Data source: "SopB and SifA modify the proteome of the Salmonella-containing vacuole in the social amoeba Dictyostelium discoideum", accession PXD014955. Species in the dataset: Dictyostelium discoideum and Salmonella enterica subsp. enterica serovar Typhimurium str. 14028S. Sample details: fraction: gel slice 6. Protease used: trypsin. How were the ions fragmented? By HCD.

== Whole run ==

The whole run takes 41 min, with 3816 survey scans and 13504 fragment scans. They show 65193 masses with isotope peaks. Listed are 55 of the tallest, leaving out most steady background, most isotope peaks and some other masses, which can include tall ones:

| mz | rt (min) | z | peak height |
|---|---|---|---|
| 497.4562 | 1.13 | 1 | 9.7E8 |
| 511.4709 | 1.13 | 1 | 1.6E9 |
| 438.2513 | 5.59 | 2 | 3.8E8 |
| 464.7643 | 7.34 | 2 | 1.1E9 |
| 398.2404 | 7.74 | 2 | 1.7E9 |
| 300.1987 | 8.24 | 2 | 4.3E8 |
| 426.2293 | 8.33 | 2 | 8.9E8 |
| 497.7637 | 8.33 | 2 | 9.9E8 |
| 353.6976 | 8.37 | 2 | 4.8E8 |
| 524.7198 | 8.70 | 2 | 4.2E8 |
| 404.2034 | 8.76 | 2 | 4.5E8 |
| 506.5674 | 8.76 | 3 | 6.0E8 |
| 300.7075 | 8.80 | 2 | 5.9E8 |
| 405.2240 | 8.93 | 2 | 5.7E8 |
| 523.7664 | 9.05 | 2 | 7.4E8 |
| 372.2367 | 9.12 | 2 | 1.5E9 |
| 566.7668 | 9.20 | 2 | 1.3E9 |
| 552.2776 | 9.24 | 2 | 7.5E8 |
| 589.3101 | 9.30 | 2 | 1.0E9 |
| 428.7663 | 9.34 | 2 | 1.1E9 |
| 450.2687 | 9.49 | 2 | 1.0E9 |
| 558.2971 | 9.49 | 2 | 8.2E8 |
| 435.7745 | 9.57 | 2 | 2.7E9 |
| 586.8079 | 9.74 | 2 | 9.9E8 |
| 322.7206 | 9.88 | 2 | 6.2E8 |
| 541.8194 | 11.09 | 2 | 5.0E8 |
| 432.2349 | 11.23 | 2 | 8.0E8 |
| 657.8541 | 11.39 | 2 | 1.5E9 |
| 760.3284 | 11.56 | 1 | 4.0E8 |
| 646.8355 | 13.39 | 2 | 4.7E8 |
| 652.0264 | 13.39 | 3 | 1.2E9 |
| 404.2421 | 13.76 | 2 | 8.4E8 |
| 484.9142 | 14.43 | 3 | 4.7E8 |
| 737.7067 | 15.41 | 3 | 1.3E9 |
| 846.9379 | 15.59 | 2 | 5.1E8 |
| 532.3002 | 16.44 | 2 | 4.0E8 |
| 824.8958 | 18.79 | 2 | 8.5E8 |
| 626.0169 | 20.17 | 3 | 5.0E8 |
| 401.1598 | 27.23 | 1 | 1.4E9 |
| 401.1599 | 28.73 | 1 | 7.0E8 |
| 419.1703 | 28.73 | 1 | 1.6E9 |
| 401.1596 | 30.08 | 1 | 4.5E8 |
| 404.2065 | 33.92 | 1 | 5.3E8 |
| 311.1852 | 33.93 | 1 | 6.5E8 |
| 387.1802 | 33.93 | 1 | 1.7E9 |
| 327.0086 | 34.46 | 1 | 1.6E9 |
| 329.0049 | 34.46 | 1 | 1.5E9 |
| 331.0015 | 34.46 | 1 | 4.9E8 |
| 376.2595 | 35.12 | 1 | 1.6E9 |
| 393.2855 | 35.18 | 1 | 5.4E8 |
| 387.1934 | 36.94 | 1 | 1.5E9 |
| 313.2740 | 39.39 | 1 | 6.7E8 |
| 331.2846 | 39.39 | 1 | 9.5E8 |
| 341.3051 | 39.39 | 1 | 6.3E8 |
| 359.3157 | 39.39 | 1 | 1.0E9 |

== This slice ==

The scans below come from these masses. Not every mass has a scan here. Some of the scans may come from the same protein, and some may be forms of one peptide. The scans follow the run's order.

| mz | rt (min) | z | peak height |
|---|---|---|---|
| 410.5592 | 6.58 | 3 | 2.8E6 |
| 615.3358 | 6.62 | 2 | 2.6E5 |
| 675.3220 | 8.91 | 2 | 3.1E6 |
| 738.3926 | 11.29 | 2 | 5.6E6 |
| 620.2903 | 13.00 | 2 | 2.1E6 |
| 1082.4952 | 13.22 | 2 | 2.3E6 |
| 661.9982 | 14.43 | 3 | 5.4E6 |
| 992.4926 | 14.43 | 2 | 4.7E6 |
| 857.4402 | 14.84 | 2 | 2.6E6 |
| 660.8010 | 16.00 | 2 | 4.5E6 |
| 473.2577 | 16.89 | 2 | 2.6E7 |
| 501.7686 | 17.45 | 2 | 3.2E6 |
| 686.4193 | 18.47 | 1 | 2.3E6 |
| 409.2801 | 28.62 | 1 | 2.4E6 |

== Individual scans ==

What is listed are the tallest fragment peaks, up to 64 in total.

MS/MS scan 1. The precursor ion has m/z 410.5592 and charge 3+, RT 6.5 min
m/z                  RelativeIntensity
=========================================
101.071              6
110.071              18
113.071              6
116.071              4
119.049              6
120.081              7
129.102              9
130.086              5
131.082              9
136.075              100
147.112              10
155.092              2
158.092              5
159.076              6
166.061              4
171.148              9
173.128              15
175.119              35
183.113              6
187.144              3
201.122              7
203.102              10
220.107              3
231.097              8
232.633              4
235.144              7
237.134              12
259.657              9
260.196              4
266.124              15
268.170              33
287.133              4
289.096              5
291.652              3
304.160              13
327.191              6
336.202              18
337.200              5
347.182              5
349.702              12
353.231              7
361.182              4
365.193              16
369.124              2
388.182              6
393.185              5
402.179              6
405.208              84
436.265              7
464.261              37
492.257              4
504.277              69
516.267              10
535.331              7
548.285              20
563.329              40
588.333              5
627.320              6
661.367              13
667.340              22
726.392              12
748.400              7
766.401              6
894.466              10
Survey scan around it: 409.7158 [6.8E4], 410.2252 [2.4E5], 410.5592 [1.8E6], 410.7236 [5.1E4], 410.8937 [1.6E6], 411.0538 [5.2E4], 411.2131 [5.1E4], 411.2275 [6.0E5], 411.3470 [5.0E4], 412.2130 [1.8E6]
Best match: VVHQVYVTER [confident, 99%]
From: Succinate--CoA ligase [ADP-forming] subunit beta, mitochondrial (scsC, Q55AI5)
Peak assignments: 136.075 = Imm-Y, 405.208 = y3+, 504.277 = y4+, 563.329 = b5+, 464.261 = b4+, 175.119 = y1+, 667.340 = y5+, 110.071 = Imm-H, 336.202 = b3+, 365.193 = internal VHQ, 266.124 = internal HQ, 173.128 = internal VT-CO, 304.160 = y2+, 237.134 = internal VH, 726.392 = b6+, 203.102 = internal TE-CO, 516.267 = y8++, 894.466 = y7+, 171.148 = a2+, 231.097 = internal TE, 748.400 = y6-H2O+, 201.122 = internal VT, 535.331 = a5+, 436.265 = a4+, 101.071 = Imm-Q, 388.182 = y3-NH3+, 183.113 = internal VT-H2O, 766.401 = y6+, 158.092 = y1-NH3+, 287.133 = y2-NH3+, 232.633 = b4++

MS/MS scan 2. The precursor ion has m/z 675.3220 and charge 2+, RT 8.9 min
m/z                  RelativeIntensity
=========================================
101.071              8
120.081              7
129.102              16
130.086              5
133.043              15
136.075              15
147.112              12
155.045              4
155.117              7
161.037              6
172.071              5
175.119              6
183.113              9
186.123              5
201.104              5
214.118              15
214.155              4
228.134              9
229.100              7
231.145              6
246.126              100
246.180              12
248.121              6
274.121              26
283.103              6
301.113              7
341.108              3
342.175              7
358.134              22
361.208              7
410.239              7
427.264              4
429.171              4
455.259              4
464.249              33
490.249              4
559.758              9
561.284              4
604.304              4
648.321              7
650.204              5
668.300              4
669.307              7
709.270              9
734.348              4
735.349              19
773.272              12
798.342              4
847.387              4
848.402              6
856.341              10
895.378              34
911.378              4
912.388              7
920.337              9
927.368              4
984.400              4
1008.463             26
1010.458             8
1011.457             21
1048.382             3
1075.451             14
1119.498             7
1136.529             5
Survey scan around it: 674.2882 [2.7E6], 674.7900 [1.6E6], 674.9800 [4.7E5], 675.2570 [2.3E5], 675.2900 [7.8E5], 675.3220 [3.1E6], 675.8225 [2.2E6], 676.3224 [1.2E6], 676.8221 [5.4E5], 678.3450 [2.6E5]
Best match: GGVQLC(cam)SSAEDVK [confident, 99%]
From: Succinate--CoA ligase [ADP-forming] subunit beta, mitochondrial (scsC, Q55AI5)
Peak assignments: 895.378 = y8+, 1008.463 = y9+, 735.349 = y7+, 129.102 = y1-H2O+, 214.118 = b3+, 133.043 = Imm-C(cam), 246.180 = y2+, 147.112 = y1+, 559.758 = y10-H2O++, 101.071 = Imm-Q, 342.175 = b4+, 361.208 = y3+, 1119.498 = y10-NH3+, 648.321 = y6+, 186.123 = a3+, 1136.529 = y10+, 130.086 = y1-NH3+, 455.259 = b5+, 490.249 = y4+, 561.284 = y5+, 427.264 = a5+

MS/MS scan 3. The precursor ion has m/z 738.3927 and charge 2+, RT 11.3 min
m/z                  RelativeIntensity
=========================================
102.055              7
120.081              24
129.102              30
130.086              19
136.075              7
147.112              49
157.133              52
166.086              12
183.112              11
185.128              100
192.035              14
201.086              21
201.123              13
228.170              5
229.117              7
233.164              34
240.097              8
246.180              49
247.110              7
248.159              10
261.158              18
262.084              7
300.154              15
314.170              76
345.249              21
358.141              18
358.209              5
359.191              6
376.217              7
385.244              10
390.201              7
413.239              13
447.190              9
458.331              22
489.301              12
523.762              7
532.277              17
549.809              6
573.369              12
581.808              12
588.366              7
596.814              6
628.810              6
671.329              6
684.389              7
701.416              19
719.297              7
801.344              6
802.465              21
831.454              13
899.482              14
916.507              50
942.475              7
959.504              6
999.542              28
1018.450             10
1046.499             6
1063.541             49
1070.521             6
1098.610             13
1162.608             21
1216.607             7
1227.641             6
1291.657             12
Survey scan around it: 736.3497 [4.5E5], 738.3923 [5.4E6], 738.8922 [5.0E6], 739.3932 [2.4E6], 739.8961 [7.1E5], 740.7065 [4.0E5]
Best match: IAEVM(ox)NTQDLVVK [confident, 99%]
From: Succinate--CoA ligase [ADP-forming] subunit beta, mitochondrial (scsC, Q55AI5)
Peak assignments: 185.128 = b2+, 314.170 = b3+, 157.133 = a2+, 916.507 = y8+, 1063.541 = y9+, 246.180 = y2+, 147.112 = y1+, 129.102 = y1-H2O+, 999.542 = y9-CH4SO+, 458.331 = y4+, 1162.608 = y10+, 201.086 = internal AE, 802.465 = y7+, 345.249 = y3+, 701.416 = y6+, 130.086 = y1-NH3+, 532.277 = y9++, 300.154 = internal AEV, 899.482 = y8-NH3+, 413.239 = b4+, 201.123 = internal EV-CO, 1098.610 = y10-CH4SO+, 1291.657 = y11+, 581.808 = y10++, 1018.450 = b9+, 385.244 = a4+, 447.190 = internal AEVM(ox), 247.110 = internal VM(ox), 229.117 = internal EV, 262.084 = internal M(ox)N, 102.055 = Imm-E, 523.762 = y9-NH3++, 684.389 = y6-NH3+, 549.809 = y10-CH4SO++, 228.170 = y2-H2O+

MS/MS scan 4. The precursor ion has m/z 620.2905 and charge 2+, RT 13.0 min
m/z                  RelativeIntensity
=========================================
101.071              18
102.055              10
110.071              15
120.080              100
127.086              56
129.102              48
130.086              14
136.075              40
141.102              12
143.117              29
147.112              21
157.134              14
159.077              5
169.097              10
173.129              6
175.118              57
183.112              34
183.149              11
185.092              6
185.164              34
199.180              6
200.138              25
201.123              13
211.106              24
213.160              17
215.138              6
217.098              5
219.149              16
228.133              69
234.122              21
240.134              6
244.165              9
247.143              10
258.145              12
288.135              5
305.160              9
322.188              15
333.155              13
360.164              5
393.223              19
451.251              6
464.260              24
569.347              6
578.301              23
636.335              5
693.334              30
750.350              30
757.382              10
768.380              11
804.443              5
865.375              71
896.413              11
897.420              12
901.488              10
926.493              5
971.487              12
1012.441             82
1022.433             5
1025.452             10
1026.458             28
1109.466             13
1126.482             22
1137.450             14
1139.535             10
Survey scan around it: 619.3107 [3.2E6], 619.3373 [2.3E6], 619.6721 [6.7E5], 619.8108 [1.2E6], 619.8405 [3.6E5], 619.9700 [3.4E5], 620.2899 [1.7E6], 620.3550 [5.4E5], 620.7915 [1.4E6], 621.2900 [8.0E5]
Best match: LNFDD(cam)NAAFR [possible, 55%]; alternatively LNFD(cam)DNAAFR [unlikely, 20%]
From: Succinate--CoA ligase [ADP-forming] subunit beta, mitochondrial (scsC, Q55AI5), if the peptide is right
Peak assignments, taking the likeliest candidate: 120.080 = Imm-F, 1012.441 = y8+, 865.375 = y7+, 228.133 = b2+, 175.118 = y1+, 750.350 = y6+, 200.138 = a2+, 464.260 = y4+, 211.106 = b2-NH3+, 578.301 = y5+, 1126.482 = y9+, 393.223 = y3+, 322.188 = y2+, 1109.466 = y9-NH3+, 305.160 = y2-NH3+

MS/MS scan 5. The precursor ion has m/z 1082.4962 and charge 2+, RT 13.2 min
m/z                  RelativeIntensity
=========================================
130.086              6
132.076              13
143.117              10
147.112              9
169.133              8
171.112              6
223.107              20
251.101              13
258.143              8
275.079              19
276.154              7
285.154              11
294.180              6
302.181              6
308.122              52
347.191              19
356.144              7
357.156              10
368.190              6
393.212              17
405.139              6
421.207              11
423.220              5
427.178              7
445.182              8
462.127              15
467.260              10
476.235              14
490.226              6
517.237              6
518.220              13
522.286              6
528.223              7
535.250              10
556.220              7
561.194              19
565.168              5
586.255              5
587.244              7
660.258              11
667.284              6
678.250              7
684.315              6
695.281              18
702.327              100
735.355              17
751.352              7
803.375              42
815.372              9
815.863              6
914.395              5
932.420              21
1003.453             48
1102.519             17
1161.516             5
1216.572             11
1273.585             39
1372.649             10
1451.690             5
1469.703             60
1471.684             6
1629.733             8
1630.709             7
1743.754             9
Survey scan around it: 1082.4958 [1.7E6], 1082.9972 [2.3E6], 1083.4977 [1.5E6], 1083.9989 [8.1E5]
Best match: SYGINC(cam)PVGNVAETPEEAEK [confident, 99%]
From: Succinate--CoA ligase [ADP-forming] subunit beta, mitochondrial (scsC, Q55AI5)
Peak assignments: 702.327 = y6+, 1469.703 = y14+, 308.122 = b3+, 1003.453 = y9+, 803.375 = y7+, 1273.585 = y12+, 932.420 = y8+, 223.107 = a2+, 275.079 = internal NC(cam), 347.191 = y3+, 695.281 = b6+, 393.212 = a4+, 1102.519 = y10+, 735.355 = y14++, 476.235 = y4+, 251.101 = b2+, 518.220 = b5-NH3+, 421.207 = b4+, 1216.572 = y11+, 285.154 = internal GIN, 143.117 = internal GI-CO, 357.156 = internal C(cam)PV, 467.260 = internal PVGNV, 535.250 = b5+, 1372.649 = y13+, 815.372 = y15++, 147.112 = y1+, 1629.733 = y15+, 445.182 = internal GINC(cam), 258.143 = y2-H2O+, 556.220 = internal PEEAE, 356.144 = internal PEE, 276.154 = y2+, 427.178 = internal PEEA, 678.250 = b6-NH3+, 171.112 = internal GI, 130.086 = y1-NH3+, 368.190 = internal PVGN, 667.284 = a6+, 517.237 = b5-H2O+, 684.315 = y6-H2O+, 1451.690 = y14-H2O+

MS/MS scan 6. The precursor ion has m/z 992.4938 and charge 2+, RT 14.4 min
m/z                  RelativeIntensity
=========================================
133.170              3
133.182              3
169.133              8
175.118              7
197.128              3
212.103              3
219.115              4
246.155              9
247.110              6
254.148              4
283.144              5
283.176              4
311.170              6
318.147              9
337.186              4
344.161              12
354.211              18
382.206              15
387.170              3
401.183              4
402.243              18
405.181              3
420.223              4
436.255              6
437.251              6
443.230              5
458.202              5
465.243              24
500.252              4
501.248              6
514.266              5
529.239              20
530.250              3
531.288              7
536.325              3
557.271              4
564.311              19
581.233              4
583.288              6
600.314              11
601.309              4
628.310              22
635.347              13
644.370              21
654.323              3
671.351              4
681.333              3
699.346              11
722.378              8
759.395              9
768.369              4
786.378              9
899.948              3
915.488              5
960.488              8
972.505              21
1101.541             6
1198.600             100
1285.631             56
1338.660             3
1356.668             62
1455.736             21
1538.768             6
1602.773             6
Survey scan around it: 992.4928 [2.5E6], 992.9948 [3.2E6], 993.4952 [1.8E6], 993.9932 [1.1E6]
Best match: AGGPVM(ox)VASPEGGVDIEGVAR [confident, 99%]
From: Succinate--CoA ligase [ADP-forming] subunit beta, mitochondrial (scsC, Q55AI5)
Peak assignments: 1198.600 = y12+, 1356.668 = y14+, 1285.631 = y13+, 465.243 = b6-CH4SO+, 628.310 = b7+, 1455.736 = y15+, 644.370 = y6+, 972.505 = y10+, 529.239 = b6+, 564.311 = b7-CH4SO+, 354.211 = a5+, 402.243 = y4+, 382.206 = b5+, 635.347 = b8-CH4SO+, 344.161 = internal PVM(ox), 699.346 = b8+, 600.314 = a7+, 318.147 = internal M(ox)VA, 246.155 = y2+, 786.378 = b9+, 759.395 = y7+, 722.378 = b9-CH4SO+, 169.133 = internal PV-CO, 960.488 = p-CH4SO++, 531.288 = y5+, 175.118 = y1+, 501.248 = a6+, 1538.768 = y16-CH4SO+, 1602.773 = y16+, 247.110 = internal VM(ox), 1101.541 = y11+, 311.170 = internal GGPV, 443.230 = internal PVM(ox)V, 915.488 = y9+, 514.266 = internal PVM(ox)VA, 768.369 = b9-H2O+, 401.183 = internal GPVM(ox), 219.115 = internal VM(ox)-CO, 254.148 = internal GPV, 671.351 = a8+, 899.948 = y18++, 681.333 = b8-H2O+, 405.181 = internal M(ox)VAS, 212.103 = internal GGP, 1338.660 = y14-H2O+, 197.128 = internal PV

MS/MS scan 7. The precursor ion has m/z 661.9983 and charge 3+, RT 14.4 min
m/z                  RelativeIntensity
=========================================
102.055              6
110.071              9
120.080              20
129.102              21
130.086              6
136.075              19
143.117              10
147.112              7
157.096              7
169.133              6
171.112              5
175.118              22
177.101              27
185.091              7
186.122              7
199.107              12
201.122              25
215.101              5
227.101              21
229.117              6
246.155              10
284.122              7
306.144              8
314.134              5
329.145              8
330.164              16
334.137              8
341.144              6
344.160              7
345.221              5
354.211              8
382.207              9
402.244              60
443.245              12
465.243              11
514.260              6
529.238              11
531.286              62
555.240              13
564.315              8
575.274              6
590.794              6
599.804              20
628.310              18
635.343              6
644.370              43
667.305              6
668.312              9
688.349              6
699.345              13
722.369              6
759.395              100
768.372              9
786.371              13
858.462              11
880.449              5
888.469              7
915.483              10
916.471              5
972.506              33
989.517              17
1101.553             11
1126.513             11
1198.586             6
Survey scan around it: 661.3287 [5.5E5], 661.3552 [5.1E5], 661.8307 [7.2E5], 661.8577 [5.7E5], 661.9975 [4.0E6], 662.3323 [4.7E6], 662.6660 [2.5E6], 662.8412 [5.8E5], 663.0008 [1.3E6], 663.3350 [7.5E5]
The same neutral mass as scan 6, in a different charge state and at about the same time. The peaks in common include scan 6's y2+, y4+, y5+, y6+, y7+, y9+, y10+ and y11+.
Best match: AGGPVM(ox)VASPEGGVDIEGVAR [confident, 99%]
From: Succinate--CoA ligase [ADP-forming] subunit beta, mitochondrial (scsC, Q55AI5)
Peak assignments: 759.395 = y7+, 531.286 = y5+, 402.244 = y4+, 644.370 = y6+, 972.506 = y10+, 201.122 = internal DI-CO, 175.118 = y1+, 227.101 = internal PE, 129.102 = internal GV-CO, 599.804 = y12++, 628.310 = b7+, 786.371 = b9+, 555.240 = internal PEGGVD, 699.345 = b8+, 199.107 = internal PE-CO, 529.238 = b6+, 1101.553 = y11+, 1126.513 = b13+, 858.462 = y8+, 465.243 = b6-CH4SO+, 915.483 = y9+, 246.155 = y2+, 143.117 = internal VA-CO, 768.372 = b9-H2O+, 382.207 = b5+, 354.211 = a5+, 329.145 = internal GGVD, 564.315 = b7-CH4SO+, 157.096 = internal GV, 185.091 = internal SP, 284.122 = internal PEG, 344.160 = internal PVM(ox), 514.260 = y5-NH3+, 341.144 = internal PEGG, 590.794 = y12-H2O++, 635.343 = b8-CH4SO+, 229.117 = internal DI, 102.055 = Imm-E, 314.134 = internal SPE, 171.112 = internal VA, 345.221 = y3+, 215.101 = internal VD

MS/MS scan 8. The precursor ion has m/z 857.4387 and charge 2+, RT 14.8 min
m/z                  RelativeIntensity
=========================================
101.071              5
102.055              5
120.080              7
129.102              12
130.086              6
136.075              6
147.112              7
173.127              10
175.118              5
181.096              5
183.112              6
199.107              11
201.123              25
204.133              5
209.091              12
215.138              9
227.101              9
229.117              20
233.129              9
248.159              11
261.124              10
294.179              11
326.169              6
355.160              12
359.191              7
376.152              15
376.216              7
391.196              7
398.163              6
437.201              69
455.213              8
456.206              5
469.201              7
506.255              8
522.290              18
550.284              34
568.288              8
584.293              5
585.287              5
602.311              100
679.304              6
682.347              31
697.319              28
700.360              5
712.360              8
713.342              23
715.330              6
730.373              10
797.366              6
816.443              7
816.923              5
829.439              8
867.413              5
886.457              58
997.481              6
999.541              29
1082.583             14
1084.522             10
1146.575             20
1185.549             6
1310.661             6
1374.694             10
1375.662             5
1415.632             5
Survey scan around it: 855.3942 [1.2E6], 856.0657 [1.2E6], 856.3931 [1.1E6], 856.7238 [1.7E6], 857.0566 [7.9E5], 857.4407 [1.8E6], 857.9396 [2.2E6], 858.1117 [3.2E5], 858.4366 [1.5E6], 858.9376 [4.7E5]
Best match: EPIDIM(ox)IGVQPEQTK [confident, 99%]
From: Succinate--CoA ligase [ADP-forming] subunit beta, mitochondrial (scsC, Q55AI5)
Peak assignments: 602.311 = y5+, 437.201 = b4-H2O+, 886.457 = y8+, 550.284 = b5-H2O+, 999.541 = y9+, 697.319 = b6-H2O+, 201.123 = internal ID-CO, 713.342 = y6-NH3+, 1146.575 = y10+, 229.117 = internal ID, 376.152 = internal DIM(ox), 1082.583 = y10-CH4SO+, 355.160 = internal QPE, 209.091 = b2-H2O+, 129.102 = y1-H2O+, 199.107 = a2+, 248.159 = y2+, 261.124 = internal IM(ox), 1374.694 = y12+, 730.373 = y6+, 233.129 = internal IM(ox)-CO, 227.101 = b2+, 568.288 = b5+, 829.439 = y7+, 455.213 = b4+, 712.360 = y6-H2O+, 147.112 = y1+, 376.216 = y3+, 359.191 = y3-NH3+, 326.169 = internal PID, 715.330 = b6+, 130.086 = y1-NH3+, 867.413 = b8-H2O+, 584.293 = y5-H2O+, 456.206 = internal PEQT, 102.055 = a1+, 101.071 = Imm-Q, 585.287 = y5-NH3+

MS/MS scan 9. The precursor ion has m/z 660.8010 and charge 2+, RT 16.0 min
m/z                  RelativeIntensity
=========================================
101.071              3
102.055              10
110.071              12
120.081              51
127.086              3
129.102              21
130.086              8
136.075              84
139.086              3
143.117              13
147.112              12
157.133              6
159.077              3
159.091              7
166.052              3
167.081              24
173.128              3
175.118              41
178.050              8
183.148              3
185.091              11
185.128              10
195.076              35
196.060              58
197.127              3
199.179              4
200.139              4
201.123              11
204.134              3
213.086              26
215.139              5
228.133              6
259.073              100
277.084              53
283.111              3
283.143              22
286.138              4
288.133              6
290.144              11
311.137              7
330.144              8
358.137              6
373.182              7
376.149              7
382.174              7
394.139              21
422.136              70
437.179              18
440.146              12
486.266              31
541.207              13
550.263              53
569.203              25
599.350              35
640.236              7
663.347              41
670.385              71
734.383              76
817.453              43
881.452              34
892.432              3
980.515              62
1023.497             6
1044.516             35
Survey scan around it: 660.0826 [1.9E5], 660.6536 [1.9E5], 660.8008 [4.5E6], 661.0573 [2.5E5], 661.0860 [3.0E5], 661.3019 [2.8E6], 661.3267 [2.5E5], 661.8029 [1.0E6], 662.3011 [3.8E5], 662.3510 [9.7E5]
Best match: EM(ox)YFAILM(ox)DR [confident, 99%]
From: Succinate--CoA ligase [ADP-forming] subunit beta, mitochondrial (scsC, Q55AI5)
Peak assignments: 259.073 = b2-H2O+, 136.075 = Imm-Y, 734.383 = y6+, 670.385 = y6-CH4SO+, 422.136 = b3-H2O+, 980.515 = y8-CH4SO+, 277.084 = b2+, 550.263 = y4+, 120.081 = Imm-F, 817.453 = y7-CH4SO+, 175.118 = y1+, 663.347 = y5+, 1044.516 = y8+, 599.350 = y5-CH4SO+, 881.452 = y7+, 486.266 = y4-CH4SO+, 213.086 = b2-CH4SO+, 569.203 = b4-H2O+, 283.143 = internal YF-CO, 437.179 = y3+, 440.146 = b3+, 290.144 = y2+, 102.055 = a1+, 185.128 = internal AI, 373.182 = y3-CH4SO+, 640.236 = b5-H2O+, 311.137 = internal YF, 382.174 = internal YFA, 376.149 = b3-CH4SO+, 157.133 = internal AI-CO

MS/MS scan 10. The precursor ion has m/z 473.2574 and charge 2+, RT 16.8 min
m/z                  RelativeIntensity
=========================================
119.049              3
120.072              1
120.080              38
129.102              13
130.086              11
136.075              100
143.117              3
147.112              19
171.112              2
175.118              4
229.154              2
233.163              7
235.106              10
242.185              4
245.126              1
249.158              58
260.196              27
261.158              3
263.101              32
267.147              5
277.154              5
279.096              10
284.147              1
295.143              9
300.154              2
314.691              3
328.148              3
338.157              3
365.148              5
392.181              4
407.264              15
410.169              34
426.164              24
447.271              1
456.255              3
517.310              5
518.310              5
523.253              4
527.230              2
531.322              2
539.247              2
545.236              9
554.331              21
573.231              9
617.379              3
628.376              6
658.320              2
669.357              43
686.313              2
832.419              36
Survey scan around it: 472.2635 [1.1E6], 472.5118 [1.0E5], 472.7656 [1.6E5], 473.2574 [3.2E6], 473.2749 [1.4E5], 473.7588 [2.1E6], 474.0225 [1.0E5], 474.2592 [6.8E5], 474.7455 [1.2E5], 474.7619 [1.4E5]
Best match: LYDFFIK [confident, 99%]
From: Succinate--CoA ligase [ADP-forming] subunit beta, mitochondrial (scsC, Q55AI5)
Peak assignments: 136.075 = Imm-Y, 249.158 = a2+, 669.357 = y5+, 120.080 = Imm-F, 832.419 = y6+, 410.169 = internal DFF, 263.101 = internal DF, 260.196 = y2+, 426.164 = internal YDF, 554.331 = y4+, 147.112 = y1+, 407.264 = y3+, 129.102 = y1-H2O+, 130.086 = y1-NH3+, 235.106 = internal DF-CO, 279.096 = internal YD, 573.231 = internal YDFF, 295.143 = internal FF, 233.163 = internal FI-CO, 267.147 = internal FF-CO, 277.154 = b2+, 392.181 = b3+, 523.253 = internal DFFI, 242.185 = y2-H2O+, 261.158 = internal FI, 658.320 = a5+, 686.313 = b5+, 539.247 = b4+

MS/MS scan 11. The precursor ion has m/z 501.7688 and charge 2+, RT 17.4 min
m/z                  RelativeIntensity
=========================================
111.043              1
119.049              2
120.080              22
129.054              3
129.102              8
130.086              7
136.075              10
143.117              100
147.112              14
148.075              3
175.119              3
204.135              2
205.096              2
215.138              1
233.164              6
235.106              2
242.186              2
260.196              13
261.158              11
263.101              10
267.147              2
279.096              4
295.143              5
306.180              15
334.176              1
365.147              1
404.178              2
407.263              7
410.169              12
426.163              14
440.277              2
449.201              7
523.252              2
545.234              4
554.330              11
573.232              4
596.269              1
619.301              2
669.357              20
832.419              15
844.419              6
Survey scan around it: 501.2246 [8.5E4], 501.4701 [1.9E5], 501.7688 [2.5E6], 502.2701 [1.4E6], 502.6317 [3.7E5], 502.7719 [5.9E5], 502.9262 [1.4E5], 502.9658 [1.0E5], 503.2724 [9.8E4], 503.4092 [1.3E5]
Compared with scan 10, this peptide measures about 57.02 Da heavier. Recurring here: that scan's y1+, y2+, y3+, y4+, y5+ and y6+. Moved by the same mass: scan 10's b2+ to 334.176, b3+ to 449.201, b4+ to 596.269.
Best match: (cam)-LYDFFIK [probable, 90%]
From: Succinate--CoA ligase [ADP-forming] subunit beta, mitochondrial (scsC, Q55AI5)
Peak assignments: 143.117 = a1+, 120.080 = Imm-F, 669.357 = y5+, 832.419 = y6+, 306.180 = a2+, 147.112 = y1+, 426.163 = internal YDF, 260.196 = y2+, 410.169 = internal DFF, 554.330 = y4+, 261.158 = internal FI, 136.075 = Imm-Y, 263.101 = internal DF, 129.102 = y1-H2O+, 130.086 = y1-NH3+, 449.201 = b3+, 407.263 = y3+, 233.164 = internal FI-CO, 295.143 = internal FF, 573.232 = internal YDFF, 279.096 = internal YD, 242.186 = y2-H2O+, 235.106 = internal DF-CO, 267.147 = internal FF-CO, 523.252 = internal DFFI, 596.269 = b4+, 334.176 = b2+

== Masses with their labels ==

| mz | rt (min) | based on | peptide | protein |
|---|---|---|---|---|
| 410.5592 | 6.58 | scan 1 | VVHQVYVTER | scsC |
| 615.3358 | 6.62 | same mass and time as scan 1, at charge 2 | VVHQVYVTER | scsC |
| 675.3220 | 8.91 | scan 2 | GGVQLC(cam)SSAEDVK | scsC |
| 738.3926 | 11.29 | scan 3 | IAEVM(ox)NTQDLVVK | scsC |
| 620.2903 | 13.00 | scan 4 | LNFDD(cam)NAAFR (uncertain) | scsC, if the peptide is right |
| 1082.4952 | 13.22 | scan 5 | SYGINC(cam)PVGNVAETPEEAEK | scsC |
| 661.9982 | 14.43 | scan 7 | AGGPVM(ox)VASPEGGVDIEGVAR | scsC |
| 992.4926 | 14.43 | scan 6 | AGGPVM(ox)VASPEGGVDIEGVAR | scsC |
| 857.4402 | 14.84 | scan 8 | EPIDIM(ox)IGVQPEQTK | scsC |
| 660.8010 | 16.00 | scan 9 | EM(ox)YFAILM(ox)DR | scsC |
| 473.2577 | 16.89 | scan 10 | LYDFFIK | scsC |
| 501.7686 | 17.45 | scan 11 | (cam)-LYDFFIK | scsC |
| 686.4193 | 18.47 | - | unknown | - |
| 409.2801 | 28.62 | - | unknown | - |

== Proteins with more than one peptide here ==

- Scans 1, 2, 3, 5, 6, 7, 8, 9, 10 and 11: 8 peptides of Succinate--CoA ligase [ADP-forming] subunit beta, mitochondrial (scsC, Q55AI5). These scans cover residues 48-80, 99-111, 133-142, 148-157, 159-179, 188-202 and 225-231 of its 445 residues. Scan 4 may belong here too.